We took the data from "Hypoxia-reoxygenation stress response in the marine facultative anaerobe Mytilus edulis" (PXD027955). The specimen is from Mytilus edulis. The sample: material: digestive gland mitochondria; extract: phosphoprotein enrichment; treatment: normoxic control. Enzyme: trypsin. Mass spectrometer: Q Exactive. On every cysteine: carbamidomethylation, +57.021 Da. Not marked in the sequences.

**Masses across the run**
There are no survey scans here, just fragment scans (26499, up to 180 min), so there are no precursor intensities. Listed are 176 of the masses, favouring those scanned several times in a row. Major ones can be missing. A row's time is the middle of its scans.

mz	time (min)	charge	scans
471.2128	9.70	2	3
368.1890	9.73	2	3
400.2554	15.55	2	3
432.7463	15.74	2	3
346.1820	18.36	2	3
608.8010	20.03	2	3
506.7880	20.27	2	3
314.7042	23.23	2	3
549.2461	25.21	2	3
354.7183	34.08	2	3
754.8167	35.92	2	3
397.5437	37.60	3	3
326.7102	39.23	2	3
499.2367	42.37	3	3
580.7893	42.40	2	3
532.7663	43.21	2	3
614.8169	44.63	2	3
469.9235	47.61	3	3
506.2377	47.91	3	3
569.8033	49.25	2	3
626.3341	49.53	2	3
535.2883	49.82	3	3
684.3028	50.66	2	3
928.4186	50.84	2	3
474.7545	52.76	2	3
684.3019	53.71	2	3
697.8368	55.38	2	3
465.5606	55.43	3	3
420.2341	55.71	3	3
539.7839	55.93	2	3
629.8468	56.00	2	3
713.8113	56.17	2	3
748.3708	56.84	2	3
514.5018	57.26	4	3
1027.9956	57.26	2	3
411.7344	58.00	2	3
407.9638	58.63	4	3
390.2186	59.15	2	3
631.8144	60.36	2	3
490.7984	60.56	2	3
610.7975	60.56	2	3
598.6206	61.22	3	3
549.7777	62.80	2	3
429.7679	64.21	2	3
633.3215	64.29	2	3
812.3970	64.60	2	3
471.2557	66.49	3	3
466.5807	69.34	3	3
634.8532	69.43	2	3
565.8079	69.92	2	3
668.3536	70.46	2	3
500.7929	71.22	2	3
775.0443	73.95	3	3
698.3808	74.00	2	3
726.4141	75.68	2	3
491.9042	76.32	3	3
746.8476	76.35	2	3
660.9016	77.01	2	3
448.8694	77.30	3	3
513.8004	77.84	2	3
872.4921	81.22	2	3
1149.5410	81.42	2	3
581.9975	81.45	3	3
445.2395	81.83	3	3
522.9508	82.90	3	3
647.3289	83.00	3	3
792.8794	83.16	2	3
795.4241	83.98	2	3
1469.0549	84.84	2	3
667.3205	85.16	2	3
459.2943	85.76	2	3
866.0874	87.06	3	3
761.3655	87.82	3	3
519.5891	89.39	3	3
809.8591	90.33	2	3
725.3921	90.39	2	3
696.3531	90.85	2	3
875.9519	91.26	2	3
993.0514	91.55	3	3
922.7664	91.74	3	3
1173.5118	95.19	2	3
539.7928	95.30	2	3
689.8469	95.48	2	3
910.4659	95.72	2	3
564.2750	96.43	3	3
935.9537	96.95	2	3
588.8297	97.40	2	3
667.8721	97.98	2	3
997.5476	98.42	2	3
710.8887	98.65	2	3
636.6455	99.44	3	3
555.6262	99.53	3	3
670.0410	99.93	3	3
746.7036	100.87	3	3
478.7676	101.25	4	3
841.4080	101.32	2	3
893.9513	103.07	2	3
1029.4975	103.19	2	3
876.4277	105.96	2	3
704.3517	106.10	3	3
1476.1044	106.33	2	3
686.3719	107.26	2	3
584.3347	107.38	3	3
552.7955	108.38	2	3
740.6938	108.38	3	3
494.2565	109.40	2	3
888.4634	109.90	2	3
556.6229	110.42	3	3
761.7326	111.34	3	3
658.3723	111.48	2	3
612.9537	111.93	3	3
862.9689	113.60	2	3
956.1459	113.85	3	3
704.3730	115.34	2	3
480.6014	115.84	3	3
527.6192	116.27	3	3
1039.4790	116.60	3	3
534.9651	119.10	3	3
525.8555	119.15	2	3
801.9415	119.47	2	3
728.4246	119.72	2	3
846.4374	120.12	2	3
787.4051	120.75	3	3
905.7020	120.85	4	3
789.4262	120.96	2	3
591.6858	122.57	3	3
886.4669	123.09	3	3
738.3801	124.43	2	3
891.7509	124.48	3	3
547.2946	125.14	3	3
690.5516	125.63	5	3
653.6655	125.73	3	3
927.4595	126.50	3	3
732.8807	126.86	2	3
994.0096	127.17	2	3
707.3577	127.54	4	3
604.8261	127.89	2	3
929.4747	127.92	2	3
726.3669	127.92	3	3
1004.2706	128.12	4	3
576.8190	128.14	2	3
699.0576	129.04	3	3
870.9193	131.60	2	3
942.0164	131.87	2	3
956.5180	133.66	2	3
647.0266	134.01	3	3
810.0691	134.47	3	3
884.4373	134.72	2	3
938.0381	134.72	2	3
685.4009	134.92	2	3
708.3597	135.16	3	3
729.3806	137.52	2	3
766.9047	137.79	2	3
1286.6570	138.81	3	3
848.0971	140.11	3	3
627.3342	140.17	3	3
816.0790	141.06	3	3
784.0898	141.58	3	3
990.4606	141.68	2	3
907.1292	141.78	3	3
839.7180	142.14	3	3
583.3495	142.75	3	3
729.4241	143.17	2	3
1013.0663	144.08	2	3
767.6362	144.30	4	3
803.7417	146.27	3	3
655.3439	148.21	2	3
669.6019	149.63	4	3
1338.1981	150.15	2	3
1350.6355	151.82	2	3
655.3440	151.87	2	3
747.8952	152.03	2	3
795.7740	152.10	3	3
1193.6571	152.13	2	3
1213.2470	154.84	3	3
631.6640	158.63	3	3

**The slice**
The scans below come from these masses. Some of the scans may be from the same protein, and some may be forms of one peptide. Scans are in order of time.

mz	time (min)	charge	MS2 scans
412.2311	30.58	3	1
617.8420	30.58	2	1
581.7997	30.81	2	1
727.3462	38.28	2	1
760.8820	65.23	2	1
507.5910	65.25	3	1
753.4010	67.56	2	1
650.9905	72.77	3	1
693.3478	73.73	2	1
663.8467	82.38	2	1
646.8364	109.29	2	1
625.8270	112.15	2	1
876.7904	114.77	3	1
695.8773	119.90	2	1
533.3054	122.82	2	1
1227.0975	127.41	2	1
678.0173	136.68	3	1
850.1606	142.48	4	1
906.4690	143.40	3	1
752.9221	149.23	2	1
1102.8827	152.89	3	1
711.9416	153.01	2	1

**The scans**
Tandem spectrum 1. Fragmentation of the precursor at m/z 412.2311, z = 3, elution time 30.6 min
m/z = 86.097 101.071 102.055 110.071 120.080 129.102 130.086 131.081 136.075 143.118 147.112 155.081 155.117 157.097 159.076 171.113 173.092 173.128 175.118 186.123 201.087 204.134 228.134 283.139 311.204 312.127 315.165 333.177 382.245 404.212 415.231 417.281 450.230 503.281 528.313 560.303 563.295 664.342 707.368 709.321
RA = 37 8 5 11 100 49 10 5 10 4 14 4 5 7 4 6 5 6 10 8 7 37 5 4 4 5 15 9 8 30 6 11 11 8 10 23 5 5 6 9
Fragment annotation:
m/z 147.11: y1 +K
m/z 204.13: y2 +G
m/z 333.18: y3 +E
m/z 404.21: y4 +A
m/z 503.28: y5 +V
m/z 560.30: y6 +G
m/z 707.37: y7 +F
m/z 528.31: b5
m/z 129.10: y1-18
m/z 130.09: y1-17
m/z 186.12: y2-18
m/z 315.17: y3-18
m/z 382.25: b4-18
m/z 143.12: int. VA-28
m/z 155.08: int. AT-18
m/z 157.10: int. GV
m/z 171.11: int. VA
m/z 173.09: int. AT
m/z 201.09: int. AE
m/z 228.13: int. GVA
m/z 101.07: imm Q
m/z 102.06: imm E
m/z 120.08: imm F
Match: KVATQFGVAEGK [0.99]

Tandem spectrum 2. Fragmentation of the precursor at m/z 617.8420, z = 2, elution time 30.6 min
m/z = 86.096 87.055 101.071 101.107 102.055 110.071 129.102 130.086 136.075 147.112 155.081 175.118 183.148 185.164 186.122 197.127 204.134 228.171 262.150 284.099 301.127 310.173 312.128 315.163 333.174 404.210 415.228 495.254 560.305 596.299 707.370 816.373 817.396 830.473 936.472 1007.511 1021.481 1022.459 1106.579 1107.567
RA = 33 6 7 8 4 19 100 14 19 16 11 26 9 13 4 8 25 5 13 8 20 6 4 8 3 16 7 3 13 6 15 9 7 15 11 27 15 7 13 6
The same neutral mass as scan 1, at another charge and at about the same time. Shared peaks include that scan's y1, y2, y3, y4, y6 and y7.
Fragment annotation:
m/z 147.11: y1 +K
m/z 204.13: y2 +G
m/z 333.17: y3 +E
m/z 404.21: y4 +A
m/z 560.31: y6 +GV
m/z 707.37: y7 +F
m/z 936.47: y9 +TQ
m/z 1007.51: y10 +A
m/z 1106.58: y11 +V
m/z 228.17: b2 +KV
m/z 129.10: y1-18
m/z 130.09: y1-17
m/z 186.12: y2-18
m/z 315.16: y3-18
m/z 495.25: y10-18^2
m/z 101.11: a1
m/z 101.07: imm Q
m/z 102.06: imm E
Match: KVATQFGVAEGK [0.99]

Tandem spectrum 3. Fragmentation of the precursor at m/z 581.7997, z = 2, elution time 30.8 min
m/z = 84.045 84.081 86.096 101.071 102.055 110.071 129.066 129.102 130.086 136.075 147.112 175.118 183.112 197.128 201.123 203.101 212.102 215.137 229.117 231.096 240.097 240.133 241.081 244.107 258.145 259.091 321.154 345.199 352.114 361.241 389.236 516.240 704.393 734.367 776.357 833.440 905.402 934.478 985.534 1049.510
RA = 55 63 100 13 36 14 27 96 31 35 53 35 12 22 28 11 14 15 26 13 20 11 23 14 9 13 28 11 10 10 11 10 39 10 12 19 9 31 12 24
Fragment annotation:
m/z 147.11: y1 +K
m/z 361.24: y3 +TI
m/z 704.39: y6 +SQQ
m/z 833.44: y7 +E
m/z 934.48: y8 +T
m/z 1049.51: y9 +D
m/z 229.12: b2 +LD
m/z 129.10: y1-18
m/z 130.09: y1-17
m/z 201.12: a2
m/z 84.05: imm E-18
m/z 84.08: imm K-17
m/z 86.10: imm L/I
m/z 101.07: imm Q
m/z 102.06: imm E
Match: LDTESQQTIK [0.99]

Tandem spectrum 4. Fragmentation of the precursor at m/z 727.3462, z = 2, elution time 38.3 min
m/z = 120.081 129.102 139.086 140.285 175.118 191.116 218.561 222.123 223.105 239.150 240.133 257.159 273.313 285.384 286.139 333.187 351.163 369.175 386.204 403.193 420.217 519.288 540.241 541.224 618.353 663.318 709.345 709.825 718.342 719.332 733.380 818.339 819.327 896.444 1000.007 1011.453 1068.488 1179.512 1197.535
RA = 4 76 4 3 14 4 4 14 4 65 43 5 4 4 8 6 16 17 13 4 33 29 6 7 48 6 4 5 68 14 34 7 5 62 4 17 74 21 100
Fragment annotation:
m/z 175.12: y1 +R
m/z 333.19: y3 +GT
m/z 420.22: y4 +S
m/z 519.29: y5 +V
m/z 618.35: y6 +V
m/z 733.38: y7 +D
m/z 896.44: y8 +Y
m/z 1068.49: y10 +GD
m/z 1197.54: y11 +E
m/z 663.32: y12^2 +K
m/z 257.16: b2 +QK
m/z 386.20: b3 +E
m/z 403.19: y4-17
m/z 1179.51: y11-18
m/z 239.15: b2-18
m/z 240.13: b2-17
m/z 369.18: b3-17
m/z 540.24: b5-18
m/z 541.22: b5-17
m/z 818.34: b7-18
m/z 718.34: prec-18^2
Match: QKEGDYDVVSGTR [0.99]

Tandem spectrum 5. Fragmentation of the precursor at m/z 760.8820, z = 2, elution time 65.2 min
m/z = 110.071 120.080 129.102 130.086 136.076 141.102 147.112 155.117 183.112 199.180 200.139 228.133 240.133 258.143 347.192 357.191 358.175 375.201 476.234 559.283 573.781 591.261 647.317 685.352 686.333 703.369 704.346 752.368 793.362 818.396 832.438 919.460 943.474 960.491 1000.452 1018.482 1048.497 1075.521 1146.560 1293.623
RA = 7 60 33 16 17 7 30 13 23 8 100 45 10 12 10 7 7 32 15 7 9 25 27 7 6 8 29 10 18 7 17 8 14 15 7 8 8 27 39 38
Fragment annotation:
m/z 147.11: y1 +K
m/z 347.19: y3 +AE
m/z 476.23: y4 +E
m/z 591.26: y5 +D
m/z 704.35: y6 +I
m/z 832.44: y7 +K
m/z 960.49: y8 +Q
m/z 1075.52: y9 +D
m/z 1146.56: y10 +A
m/z 573.78: y10^2
m/z 1293.62: y11 +F
m/z 647.32: y11^2
m/z 228.13: b2 +NL
m/z 375.20: b3 +F
m/z 129.10: y1-18
m/z 130.09: y1-17
m/z 258.14: y2-18
m/z 686.33: y6-18
m/z 943.47: y8-17
m/z 357.19: b3-18
m/z 358.18: b3-17
m/z 200.14: a2
m/z 752.37: prec-17^2
m/z 120.08: imm F
Match: NLFADQKIDEAEK [0.99]

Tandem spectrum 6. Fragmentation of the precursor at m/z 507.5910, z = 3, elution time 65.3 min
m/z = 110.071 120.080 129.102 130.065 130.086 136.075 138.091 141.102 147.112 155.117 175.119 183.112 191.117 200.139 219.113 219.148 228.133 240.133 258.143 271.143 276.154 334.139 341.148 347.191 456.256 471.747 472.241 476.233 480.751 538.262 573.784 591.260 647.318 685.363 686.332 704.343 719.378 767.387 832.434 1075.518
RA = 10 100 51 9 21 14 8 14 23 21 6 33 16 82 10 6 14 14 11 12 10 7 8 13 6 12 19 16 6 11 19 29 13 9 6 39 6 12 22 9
Same neutral mass as scan 5, in a different charge state and at about the same time. The peaks in common include scan 5's y3, y4, y5, y6, y7, y9, y10^2 and y11^2.
Fragment annotation:
m/z 147.11: y1 +K
m/z 276.15: y2 +E
m/z 347.19: y3 +A
m/z 476.23: y4 +E
m/z 591.26: y5 +D
m/z 704.34: y6 +I
m/z 832.43: y7 +K
m/z 480.75: y8^2 +Q
m/z 1075.52: y9 +D
m/z 538.26: y9^2
m/z 573.78: y10^2 +A
m/z 647.32: y11^2 +F
m/z 228.13: b2 +NL
m/z 129.10: y1-18
m/z 130.09: y1-17
m/z 258.14: y2-18
m/z 686.33: y6-18
m/z 471.75: y8-18^2
m/z 472.24: y8-17^2
m/z 200.14: a2
m/z 191.12: int. FA-28
m/z 219.11: int. FA
m/z 334.14: int. FAD
m/z 120.08: imm F
Match: NLFADQKIDEAEK [0.99]

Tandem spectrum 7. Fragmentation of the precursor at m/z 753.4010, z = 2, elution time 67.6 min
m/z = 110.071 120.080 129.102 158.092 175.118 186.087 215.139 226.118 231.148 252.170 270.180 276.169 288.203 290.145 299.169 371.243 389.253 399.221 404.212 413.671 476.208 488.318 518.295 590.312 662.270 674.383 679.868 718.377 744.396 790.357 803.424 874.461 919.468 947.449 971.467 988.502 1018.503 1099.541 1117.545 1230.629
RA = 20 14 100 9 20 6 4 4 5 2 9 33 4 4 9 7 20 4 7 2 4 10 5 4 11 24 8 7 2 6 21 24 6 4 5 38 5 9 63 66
Fragment annotation:
m/z 175.12: y1 +R
m/z 288.20: y2 +L
m/z 488.32: y4 +TV
m/z 674.38: y6 +GE
m/z 803.42: y7 +E
m/z 874.46: y8 +A
m/z 988.50: y9 +N
m/z 1117.55: y10 +E
m/z 1230.63: y11 +I
m/z 679.87: y12^2 +K
m/z 276.17: b2 +FK
m/z 389.25: b3 +I
m/z 518.30: b4 +E
m/z 158.09: y1-17
m/z 971.47: y9-17
m/z 1099.54: y10-18
m/z 371.24: b3-18
m/z 744.40: prec-18^2
m/z 186.09: int. NA
m/z 120.08: imm F
Match: FKIENAEGETVLR [0.99]

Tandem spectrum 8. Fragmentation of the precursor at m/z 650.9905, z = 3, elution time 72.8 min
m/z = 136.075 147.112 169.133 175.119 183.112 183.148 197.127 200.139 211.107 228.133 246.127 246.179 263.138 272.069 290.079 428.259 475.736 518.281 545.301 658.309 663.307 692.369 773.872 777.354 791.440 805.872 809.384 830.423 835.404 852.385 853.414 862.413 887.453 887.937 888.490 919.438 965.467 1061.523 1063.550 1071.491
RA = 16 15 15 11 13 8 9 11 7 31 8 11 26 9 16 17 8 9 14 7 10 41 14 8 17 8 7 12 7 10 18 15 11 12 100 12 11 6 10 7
Fragment annotation:
m/z 147.11: y1 +K
m/z 246.18: y2 +V
m/z 1061.52: y9
m/z 805.87: y13^2
m/z 862.41: y14^2 +L
m/z 919.44: y15^2 +N
m/z 228.13: b2 +IN
m/z 658.31: y11-17^2
m/z 773.87: y13-64^2
m/z 853.41: y14-18^2
m/z 211.11: b2-17
m/z 200.14: a2
m/z 136.08: imm Y
Match: INLYDRDPTNM(+15.99)NELVK [0.90]

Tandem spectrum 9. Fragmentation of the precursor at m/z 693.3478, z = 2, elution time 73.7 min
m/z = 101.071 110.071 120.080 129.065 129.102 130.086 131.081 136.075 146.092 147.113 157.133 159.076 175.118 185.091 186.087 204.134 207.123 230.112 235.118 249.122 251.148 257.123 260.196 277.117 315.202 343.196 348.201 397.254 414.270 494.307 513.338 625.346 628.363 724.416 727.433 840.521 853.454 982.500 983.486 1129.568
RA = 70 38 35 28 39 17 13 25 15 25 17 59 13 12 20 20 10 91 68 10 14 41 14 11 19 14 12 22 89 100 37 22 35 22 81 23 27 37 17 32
Fragment annotation:
m/z 147.11: y1 +K
m/z 260.20: y2 +I
m/z 397.25: y3 +H
m/z 494.31: y4 +P
m/z 625.35: y5 +M
m/z 724.42: y6 +V
m/z 853.45: y7 +E
m/z 982.50: y8 +E
m/z 1129.57: y9 +F
m/z 129.07: b2 +AG
m/z 257.12: b3 +Q
m/z 129.10: y1-18
m/z 130.09: y1-17
m/z 101.07: a2
m/z 186.09: int. GQ
m/z 207.12: int. PH-28
m/z 235.12: int. PH
m/z 249.12: int. FE-28
m/z 251.15: int. HI
m/z 277.12: int. FE
m/z 348.20: int. PHI
m/z 110.07: imm H
m/z 120.08: imm F
Match: AGQFEEVMPHIK [0.99]

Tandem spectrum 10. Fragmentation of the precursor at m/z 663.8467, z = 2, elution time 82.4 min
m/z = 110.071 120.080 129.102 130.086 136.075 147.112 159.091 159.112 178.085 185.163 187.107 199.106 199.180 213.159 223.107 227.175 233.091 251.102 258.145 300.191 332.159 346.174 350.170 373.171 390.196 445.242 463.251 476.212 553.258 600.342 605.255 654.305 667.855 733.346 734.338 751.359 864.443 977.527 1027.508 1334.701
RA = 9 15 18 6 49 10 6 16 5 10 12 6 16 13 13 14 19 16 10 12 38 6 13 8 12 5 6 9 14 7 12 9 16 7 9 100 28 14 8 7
Fragment annotation:
m/z 147.11: y1 +K
m/z 390.20: y3 +NE
m/z 553.26: y4 +Y
m/z 654.31: y5 +T
m/z 751.36: y6 +P
m/z 864.44: y7 +L
m/z 977.53: y8 +L
m/z 251.10: b2 +YS
m/z 350.17: b3 +V
m/z 463.25: b4 +L
m/z 129.10: y1-18
m/z 130.09: y1-17
m/z 258.15: y2-18
m/z 373.17: y3-17
m/z 733.35: y6-18
m/z 734.34: y6-17
m/z 233.09: b2-18
m/z 332.16: b3-18
m/z 445.24: b4-18
m/z 223.11: a2
m/z 159.11: int. SV-28
m/z 185.16: int. VL-28
m/z 187.11: int. SV
m/z 199.11: int. PT
m/z 199.18: int. LL-28
m/z 213.16: int. VL
m/z 227.18: int. LL
m/z 300.19: int. SVL
m/z 476.21: int. PTYN
m/z 605.26: int. PTYNE
m/z 136.08: imm Y
Match: YSVLLPTYNEK [0.90]

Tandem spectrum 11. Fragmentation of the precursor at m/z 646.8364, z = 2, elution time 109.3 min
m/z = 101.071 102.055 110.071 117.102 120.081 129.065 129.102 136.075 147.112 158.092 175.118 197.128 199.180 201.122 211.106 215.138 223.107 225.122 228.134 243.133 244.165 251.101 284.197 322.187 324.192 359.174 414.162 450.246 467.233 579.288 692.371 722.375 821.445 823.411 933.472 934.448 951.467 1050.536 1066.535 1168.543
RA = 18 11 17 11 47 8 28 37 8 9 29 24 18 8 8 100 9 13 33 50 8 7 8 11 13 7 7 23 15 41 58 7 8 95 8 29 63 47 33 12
Fragment annotation:
m/z 175.12: y1 +R
m/z 322.19: y2 +F
m/z 450.25: y3 +Q
m/z 579.29: y4 +E
m/z 692.37: y5 +I
m/z 823.41: y6 +M
m/z 951.47: y7 +Q
m/z 1050.54: y8 +V
m/z 243.13: b2 +EI
m/z 158.09: y1-17
m/z 934.45: y7-17
m/z 467.23: y7-18^2
m/z 225.12: b2-18
m/z 324.19: b3-18
m/z 102.06: a1
m/z 215.14: a2
m/z 228.13: int. VQ
m/z 359.17: int. VQM
m/z 101.07: imm Q
m/z 120.08: imm F
Match: EIVQMIEQFR [0.99]

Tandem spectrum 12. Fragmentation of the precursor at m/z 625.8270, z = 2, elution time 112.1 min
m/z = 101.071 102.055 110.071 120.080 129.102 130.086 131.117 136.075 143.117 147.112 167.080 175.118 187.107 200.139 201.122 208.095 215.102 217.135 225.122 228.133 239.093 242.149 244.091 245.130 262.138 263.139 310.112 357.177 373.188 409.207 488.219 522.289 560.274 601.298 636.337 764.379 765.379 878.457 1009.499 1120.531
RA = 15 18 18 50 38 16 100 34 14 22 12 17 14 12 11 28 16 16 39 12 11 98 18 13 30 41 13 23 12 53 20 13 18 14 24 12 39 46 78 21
Fragment annotation:
m/z 147.11: y1 +K
m/z 262.14: y2 +D
m/z 409.21: y3 +F
m/z 522.29: y4 +I
m/z 636.34: y5 +N
m/z 765.38: y6 +E
m/z 878.46: y7 +L
m/z 1009.50: y8 +M
m/z 242.15: b2 +LQ
m/z 373.19: b3 +M
m/z 129.10: y1-18
m/z 130.09: y1-17
m/z 1120.53: y9-17
m/z 560.27: y9-18^2
m/z 225.12: b2-17
m/z 200.14: int. NI-28
m/z 217.14: int. ML-28
m/z 228.13: int. NI
m/z 244.09: int. EN
m/z 245.13: int. ML
m/z 357.18: int. LEN
m/z 488.22: int. MLEN
m/z 101.07: imm Q
m/z 102.06: imm E
m/z 120.08: imm F
Match: LQMLENIFDK [0.99]

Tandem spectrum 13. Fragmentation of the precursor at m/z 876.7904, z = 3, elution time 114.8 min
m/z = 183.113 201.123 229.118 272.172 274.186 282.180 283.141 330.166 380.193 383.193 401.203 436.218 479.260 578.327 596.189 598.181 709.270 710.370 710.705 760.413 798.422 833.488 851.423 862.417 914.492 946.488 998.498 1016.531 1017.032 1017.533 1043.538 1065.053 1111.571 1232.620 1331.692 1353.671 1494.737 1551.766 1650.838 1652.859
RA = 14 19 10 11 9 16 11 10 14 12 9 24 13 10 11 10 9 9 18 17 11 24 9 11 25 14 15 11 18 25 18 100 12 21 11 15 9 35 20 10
Fragment annotation:
m/z 272.17: y2 +PR
m/z 760.41: y6
m/z 946.49: y7 +W
m/z 1017.53: y8 +A
m/z 1232.62: y10 +SQ
m/z 1331.69: y11 +V
m/z 1494.74: y12 +Y
m/z 1551.77: y13 +G
m/z 1650.84: y14 +V
m/z 1016.53: y18^2
m/z 1065.05: y19^2 +P
m/z 201.12: b2 +VT
m/z 183.11: b2-18
m/z 282.18: b3-18
m/z 862.42: b9-17
m/z 229.12: int. VE
m/z 283.14: int. PGQ
m/z 330.17: int. TVE
m/z 380.19: int. PPGQ
m/z 401.20: int. TVEA
m/z 479.26: int. PPGQV
m/z 578.33: int. PPGQVV
m/z 1017.03: y18^2 isotope
Match: VTVEAPPGQVVGYVSQAWSLCKPR [0.99]

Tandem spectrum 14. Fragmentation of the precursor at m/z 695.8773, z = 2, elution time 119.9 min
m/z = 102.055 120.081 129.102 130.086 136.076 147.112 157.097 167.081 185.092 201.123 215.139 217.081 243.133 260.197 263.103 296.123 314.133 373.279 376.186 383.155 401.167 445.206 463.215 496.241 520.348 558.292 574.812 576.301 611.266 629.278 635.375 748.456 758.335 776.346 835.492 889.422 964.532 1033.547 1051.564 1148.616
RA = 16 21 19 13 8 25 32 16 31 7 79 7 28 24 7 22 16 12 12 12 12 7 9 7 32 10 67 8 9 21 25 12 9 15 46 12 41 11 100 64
Fragment annotation:
m/z 147.11: y1 +K
m/z 260.20: y2 +L
m/z 373.28: y3 +L
m/z 520.35: y4 +F
m/z 635.38: y5 +D
m/z 748.46: y6 +I
m/z 835.49: y7 +S
m/z 964.53: y8 +E
m/z 1051.56: y9 +S
m/z 1148.62: y10 +P
m/z 574.81: y10^2
m/z 243.13: b2 +LE
m/z 129.10: y1-18
m/z 130.09: y1-17
m/z 1033.55: y9-18
m/z 215.14: a2
m/z 157.10: int. PS-28
m/z 167.08: int. PS-18
m/z 185.09: int. PS
m/z 201.12: int. SI
m/z 217.08: int. SE
m/z 263.10: int. DF
m/z 296.12: int. EPS-18
m/z 314.13: int. EPS
m/z 376.19: int. IDF
m/z 401.17: int. PSES
m/z 463.22: int. SIDF
m/z 629.28: int. PSESID
m/z 102.06: imm E
m/z 120.08: imm F
Match: LEPSESIDFLLK [0.99]

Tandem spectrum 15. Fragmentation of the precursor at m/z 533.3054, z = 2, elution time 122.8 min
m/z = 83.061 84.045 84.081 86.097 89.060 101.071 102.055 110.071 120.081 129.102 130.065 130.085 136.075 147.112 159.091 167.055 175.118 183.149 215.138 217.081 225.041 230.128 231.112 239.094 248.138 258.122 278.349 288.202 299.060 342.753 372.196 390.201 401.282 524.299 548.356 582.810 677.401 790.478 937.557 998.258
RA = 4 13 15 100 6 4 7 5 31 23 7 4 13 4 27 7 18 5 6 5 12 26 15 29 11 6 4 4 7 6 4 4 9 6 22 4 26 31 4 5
Fragment annotation:
m/z 175.12: y1 +R
m/z 288.20: y2 +L
m/z 548.36: y4 +IF
m/z 677.40: y5 +E
m/z 790.48: y6 +I
m/z 937.56: y7 +F
m/z 258.12: b2-18
m/z 372.20: b3-17
m/z 101.07: a1
m/z 248.14: a2
m/z 524.30: prec-18^2
m/z 390.20: int. FIE
m/z 84.05: imm E-18
m/z 86.10: imm L/I
m/z 102.06: imm E
m/z 120.08: imm F
Match: QFIEIFLR [0.99]

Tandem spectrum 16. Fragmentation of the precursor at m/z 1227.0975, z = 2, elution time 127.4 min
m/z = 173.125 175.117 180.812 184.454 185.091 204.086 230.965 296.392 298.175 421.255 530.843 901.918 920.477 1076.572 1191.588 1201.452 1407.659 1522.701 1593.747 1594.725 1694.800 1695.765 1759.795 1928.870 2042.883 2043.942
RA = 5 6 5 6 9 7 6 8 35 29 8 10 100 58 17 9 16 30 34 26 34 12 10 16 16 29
Fragment annotation:
m/z 175.12: y1 +R
m/z 421.26: y3 +FV
m/z 920.48: y8
m/z 1076.57: y10 +GV
m/z 1191.59: y11 +D
m/z 1407.66: y13 +TD
m/z 1522.70: y14 +D
m/z 1593.75: y15 +A
m/z 1694.80: y16 +T
m/z 1928.87: y18 +SF
m/z 2042.88: y19 +N
m/z 185.09: b2 +SP
m/z 298.18: b3 +L
Match: SPLLNSFTADTDDGVPTSVDFVR [0.99]

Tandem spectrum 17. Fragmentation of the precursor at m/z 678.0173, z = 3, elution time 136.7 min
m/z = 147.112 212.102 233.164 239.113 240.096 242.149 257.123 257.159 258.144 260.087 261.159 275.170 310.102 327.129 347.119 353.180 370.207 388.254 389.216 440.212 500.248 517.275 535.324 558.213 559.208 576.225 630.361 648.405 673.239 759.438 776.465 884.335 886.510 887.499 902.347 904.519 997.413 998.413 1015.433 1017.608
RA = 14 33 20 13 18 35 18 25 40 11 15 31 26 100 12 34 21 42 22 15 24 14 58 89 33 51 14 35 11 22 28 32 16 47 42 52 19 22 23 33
Fragment annotation:
m/z 147.11: y1 +K
m/z 275.17: y2 +Q
m/z 388.25: y3 +I
m/z 535.32: y4 +F
m/z 648.41: y5 +L
m/z 776.47: y6 +Q
m/z 904.52: y7 +Q
m/z 1017.61: y8 +I
m/z 576.23: b6
m/z 902.35: b9 +PND
m/z 1015.43: b10 +L
m/z 257.16: y2-18
m/z 258.14: y2-17
m/z 759.44: y6-17
m/z 887.50: y7-17
m/z 212.10: b2-18
m/z 558.21: b6-18
m/z 884.34: b9-18
m/z 997.41: b10-18
m/z 998.41: b10-17
m/z 233.16: int. LF-28
m/z 242.15: int. IQ
m/z 257.12: int. QQ
m/z 260.09: int. SGD
m/z 261.16: int. LF
m/z 327.13: int. DPN
m/z 347.12: int. SSGD
m/z 370.21: int. IQQ
m/z 389.22: int. QLF
m/z 440.21: int. PNDL
m/z 517.28: int. QQLF
Match: QTSSGDPNDLIQQLFIQK [0.99]

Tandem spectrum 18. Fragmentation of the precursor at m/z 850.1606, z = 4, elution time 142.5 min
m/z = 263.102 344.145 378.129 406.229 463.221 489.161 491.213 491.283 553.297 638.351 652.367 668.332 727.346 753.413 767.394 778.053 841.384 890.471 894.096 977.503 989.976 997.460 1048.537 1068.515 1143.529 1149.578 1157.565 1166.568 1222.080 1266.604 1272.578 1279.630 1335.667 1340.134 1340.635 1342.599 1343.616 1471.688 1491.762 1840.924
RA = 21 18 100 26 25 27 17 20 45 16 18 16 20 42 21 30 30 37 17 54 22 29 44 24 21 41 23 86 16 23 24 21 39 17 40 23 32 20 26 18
Fragment annotation:
m/z 406.23: y4
m/z 553.30: y5 +F
m/z 652.37: y6 +V
m/z 753.41: y7 +T
m/z 890.47: y8 +H
m/z 977.50: y9 +S
m/z 1048.54: y10 +A
m/z 1149.58: y11 +T
m/z 1335.67: y12 +W
m/z 668.33: y12^2
m/z 1491.76: y14 +GV
m/z 1068.52: y20^2
m/z 1166.57: y22^2 +PV
m/z 778.05: y22^3
m/z 1266.60: y24^2 +AE
m/z 1340.13: y25^2 +F
m/z 1157.57: y22-18^2
m/z 1222.08: y23-18^2
m/z 263.10: int. FD
m/z 344.15: int. DDI
m/z 378.13: int. FDD
m/z 491.21: int. FDDI
m/z 1340.64: y25^2 isotope
Match: VQFDDIFAEPVGTHSFDGVWTASHTVFTGTK isolated at M+1 [0.85]; else VQ(+0.98)FDDIFAEPVGTHSFDGVWTASHTVFTGTK [0.05]
The extra dalton could be deamidation or an isotope peak.

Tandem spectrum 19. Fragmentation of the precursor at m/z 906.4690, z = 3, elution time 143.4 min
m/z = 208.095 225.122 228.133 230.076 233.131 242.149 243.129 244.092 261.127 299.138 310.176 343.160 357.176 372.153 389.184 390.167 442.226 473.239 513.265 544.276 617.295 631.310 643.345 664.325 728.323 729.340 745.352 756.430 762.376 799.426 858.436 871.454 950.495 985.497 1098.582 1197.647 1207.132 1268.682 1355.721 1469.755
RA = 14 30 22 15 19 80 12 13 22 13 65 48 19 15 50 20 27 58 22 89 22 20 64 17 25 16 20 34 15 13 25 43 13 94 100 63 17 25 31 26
Fragment annotation:
m/z 310.18: y2 +YK
m/z 473.24: y3 +Y
m/z 544.28: y4 +A
m/z 643.35: y5 +V
m/z 756.43: y6 +I
m/z 871.45: y7 +D
m/z 985.50: y8 +N
m/z 1098.58: y9 +L
m/z 1197.65: y10 +V
m/z 1268.68: y11 +A
m/z 1355.72: y12 +S
m/z 1469.76: y13 +N
m/z 799.43: y14^2 +K
m/z 242.15: b2 +LQ
m/z 389.18: b3 +M(+15.99)
m/z 631.31: b5 +LE
m/z 745.35: b6 +N
m/z 858.44: b7 +I
m/z 225.12: b2-17
m/z 728.32: b6-17
m/z 228.13: int. NI
m/z 230.08: int. ND
m/z 233.13: int. M(+15.99)L-28
m/z 244.09: int. EN
m/z 261.13: int. M(+15.99)L
m/z 343.16: int. LND
m/z 357.18: int. LEN
m/z 390.17: int. M(+15.99)LE
m/z 442.23: int. VLND
Match: LQM(+15.99)LENIFDKNSAVLNDIVAYYK [0.99]

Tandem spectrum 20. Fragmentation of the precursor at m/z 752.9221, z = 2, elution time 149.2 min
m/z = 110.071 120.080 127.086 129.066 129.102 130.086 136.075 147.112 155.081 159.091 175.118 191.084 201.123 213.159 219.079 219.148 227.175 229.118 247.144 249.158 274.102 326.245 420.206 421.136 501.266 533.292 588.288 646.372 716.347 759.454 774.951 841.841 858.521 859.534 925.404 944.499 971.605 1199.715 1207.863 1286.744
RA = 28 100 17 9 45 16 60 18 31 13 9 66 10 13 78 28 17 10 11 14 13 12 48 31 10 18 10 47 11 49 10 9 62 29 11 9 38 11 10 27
Fragment annotation:
m/z 147.11: y1 +K
m/z 420.21: y4 +TGD
m/z 533.29: y5 +L
m/z 646.37: y6 +L
m/z 759.45: y7 +L
m/z 858.52: y8 +V
m/z 971.61: y9 +L
m/z 1199.72: y11 +DL
m/z 1286.74: y12 +S
m/z 219.08: b2 +M(+15.99)A
m/z 421.14: b4 +SD
m/z 129.10: y1-18
m/z 130.09: y1-17
m/z 155.08: b2-64
m/z 191.08: a2
m/z 201.12: int. DL-28
m/z 213.16: int. LV
m/z 227.18: int. LL
m/z 229.12: int. DL
m/z 274.10: int. ASD
Match: M(+15.99)ASDLLVLLLTGDK [0.90]

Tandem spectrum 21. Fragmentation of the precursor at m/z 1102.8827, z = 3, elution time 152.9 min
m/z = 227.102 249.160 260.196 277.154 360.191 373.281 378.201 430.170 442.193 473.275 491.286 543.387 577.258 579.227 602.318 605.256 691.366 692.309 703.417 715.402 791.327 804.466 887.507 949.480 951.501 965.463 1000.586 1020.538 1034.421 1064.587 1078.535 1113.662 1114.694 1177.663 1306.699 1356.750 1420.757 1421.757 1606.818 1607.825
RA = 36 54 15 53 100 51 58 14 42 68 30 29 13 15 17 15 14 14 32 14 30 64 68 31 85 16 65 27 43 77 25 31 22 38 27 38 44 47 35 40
Fragment annotation:
m/z 260.20: y2 +IK
m/z 373.28: y3 +L
m/z 543.39: y5 +GL
m/z 703.42: y6 +C
m/z 804.47: y7 +T
m/z 951.50: y8 +M(+15.99)
m/z 1064.59: y9 +L
m/z 1177.66: y10 +L
m/z 1306.70: y11 +E
m/z 1420.76: y12 +N
m/z 1606.82: y13 +W
m/z 277.15: b2 +YL
m/z 378.20: b3 +T
m/z 491.29: b4 +I
m/z 949.48: b8
m/z 887.51: y8-64
m/z 1000.59: y9-64
m/z 1356.75: y12-64
m/z 360.19: b3-18
m/z 473.28: b4-18
m/z 715.40: b6-18
m/z 1078.54: b9-18
m/z 249.16: a2
m/z 227.10: int. PE
m/z 430.17: int. WNE
m/z 442.19: int. PESQ
m/z 605.26: int. PESQY
m/z 1421.76: y12 isotope
m/z 1607.83: y13 isotope
Match: YLTILETDFPESQYWNELLM(+15.99)TCGLLIK [0.99]

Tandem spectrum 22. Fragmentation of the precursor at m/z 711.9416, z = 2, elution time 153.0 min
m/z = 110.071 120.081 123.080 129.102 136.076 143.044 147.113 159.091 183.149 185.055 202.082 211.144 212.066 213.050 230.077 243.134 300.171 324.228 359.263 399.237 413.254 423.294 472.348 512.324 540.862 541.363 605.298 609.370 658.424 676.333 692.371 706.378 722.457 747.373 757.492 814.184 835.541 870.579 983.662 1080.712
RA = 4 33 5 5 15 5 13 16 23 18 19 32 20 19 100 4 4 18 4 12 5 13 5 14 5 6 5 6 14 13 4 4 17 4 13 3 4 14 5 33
Fragment annotation:
m/z 147.11: y1 +K
m/z 359.26: y3 +IV
m/z 472.35: y4 +L
m/z 658.42: y5 +W
m/z 757.49: y6 +V
m/z 870.58: y7 +I
m/z 983.66: y8 +L
m/z 1080.71: y9 +P
m/z 540.86: y9^2
m/z 230.08: b2 +DN
m/z 129.10: y1-18
m/z 212.07: b2-18
m/z 213.05: b2-17
m/z 202.08: a2
m/z 183.15: int. LP-28
m/z 211.14: int. LP
m/z 300.17: int. WL
m/z 324.23: int. LPL
m/z 399.24: int. IVW
m/z 413.25: int. WLI
m/z 423.29: int. PLIV
m/z 512.32: int. LIVW
m/z 609.37: int. PLIVW
m/z 722.46: int. PLIVWL
m/z 159.09: imm W
m/z 541.36: y9^2 isotope
Match: DNLPLIVWLIVK [0.99]

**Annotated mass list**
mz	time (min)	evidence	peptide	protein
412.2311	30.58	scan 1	KVATQFGVAEGK	ATPeF0F6 (A0A8S3R897)
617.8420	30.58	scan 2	KVATQFGVAEGK	ATPeF0F6 (A0A8S3R897)
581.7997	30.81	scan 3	LDTESQQTIK	Rap1 GTPase-GDP dissociation stimulator 1 (A0A8S3PTK3)
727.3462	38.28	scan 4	QKEGDYDVVSGTR	Dolichol-phosphate mannosyltransferase subunit 1 (A0A8S3T029)
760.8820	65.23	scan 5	NLFADQKIDEAEK	LRPPRC (A0A8S3TNW7)
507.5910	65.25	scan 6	NLFADQKIDEAEK	LRPPRC (A0A8S3TNW7)
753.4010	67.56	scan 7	FKIENAEGETVLR	Phospholipid scramblase (A0A8S3U0V9)
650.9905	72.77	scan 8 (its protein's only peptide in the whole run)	INLYDRDPTNM(+15.99)NELVK	CAV3 (A0A8S3VEB4) (rests on one peptide)
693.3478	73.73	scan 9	AGQFEEVMPHIK	LRPPRC (A0A8S3TNW7)
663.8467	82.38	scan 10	YSVLLPTYNEK	Dolichol-phosphate mannosyltransferase subunit 1 (A0A8S3T029)
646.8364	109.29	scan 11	EIVQMIEQFR	LRPPRC (A0A8S3TNW7)
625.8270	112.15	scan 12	LQMLENIFDK	LRPPRC (A0A8S3TNW7)
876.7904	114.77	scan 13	VTVEAPPGQVVGYVSQAWSLCKPR	Phospholipid scramblase (A0A8S3U0V9)
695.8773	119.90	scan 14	LEPSESIDFLLK	LRPPRC (A0A8S3TNW7)
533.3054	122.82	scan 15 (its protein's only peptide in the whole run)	QFIEIFLR	FANCD2 (A0A8S3SL91) (rests on one peptide)
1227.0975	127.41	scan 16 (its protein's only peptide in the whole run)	SPLLNSFTADTDDGVPTSVDFVR	STRN1_3_4 (A0A8S3VCC2) (rests on one peptide)
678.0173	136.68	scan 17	QTSSGDPNDLIQQLFIQK	ATPeF0F6 (A0A8S3R897)
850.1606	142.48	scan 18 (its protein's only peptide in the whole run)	VQFDDIFAEPVGTHSFDGVWTASHTVFTGTK isolated at M+1	CAV3 (A0A8S3VEB4) (rests on one peptide)
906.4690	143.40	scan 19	LQM(+15.99)LENIFDKNSAVLNDIVAYYK	LRPPRC (A0A8S3TNW7)
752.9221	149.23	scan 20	M(+15.99)ASDLLVLLLTGDK	Rap1 GTPase-GDP dissociation stimulator 1 (A0A8S3PTK3)
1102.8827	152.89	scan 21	YLTILETDFPESQYWNELLM(+15.99)TCGLLIK	LRPPRC (A0A8S3TNW7)
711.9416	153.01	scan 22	DNLPLIVWLIVK	Dolichol-phosphate mannosyltransferase subunit 1 (A0A8S3T029)

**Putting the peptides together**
- Scans 1, 2 and 17: 2 peptides of ATPeF0F6 (MEDL_19909, A0A8S3R897). These scans cover residues 229-246 and 278-289 of its 348 residues.
- Scans 3 and 20: 2 peptides of Rap1 GTPase-GDP dissociation stimulator 1 (MEDL_2436, A0A8S3PTK3). These scans cover residues 334-357 of its 709 residues.
- Scans 4, 10 and 22: 3 peptides of Dolichol-phosphate mannosyltransferase subunit 1 (MEDL_40196, A0A8S3T029). These scans cover residues 8-30 and 82-94 of its 455 residues.
- Scans 5, 6, 9, 11, 12, 14, 19 and 21: 7 peptides of LRPPRC (MEDL_48051, A0A8S3TNW7). These scans cover residues 561-583, 625-647, 685-723 and 753-764 of its 1488 residues.
- Scans 7 and 13: 2 peptides of Phospholipid scramblase (MEDL_49579, A0A8S3U0V9). These scans cover residues 140-176 of its 302 residues.
- Scans 8 and 18: 2 peptides of CAV3 (MEDL_66556, A0A8S3VEB4). These scans cover residues 59-105 of its 279 residues.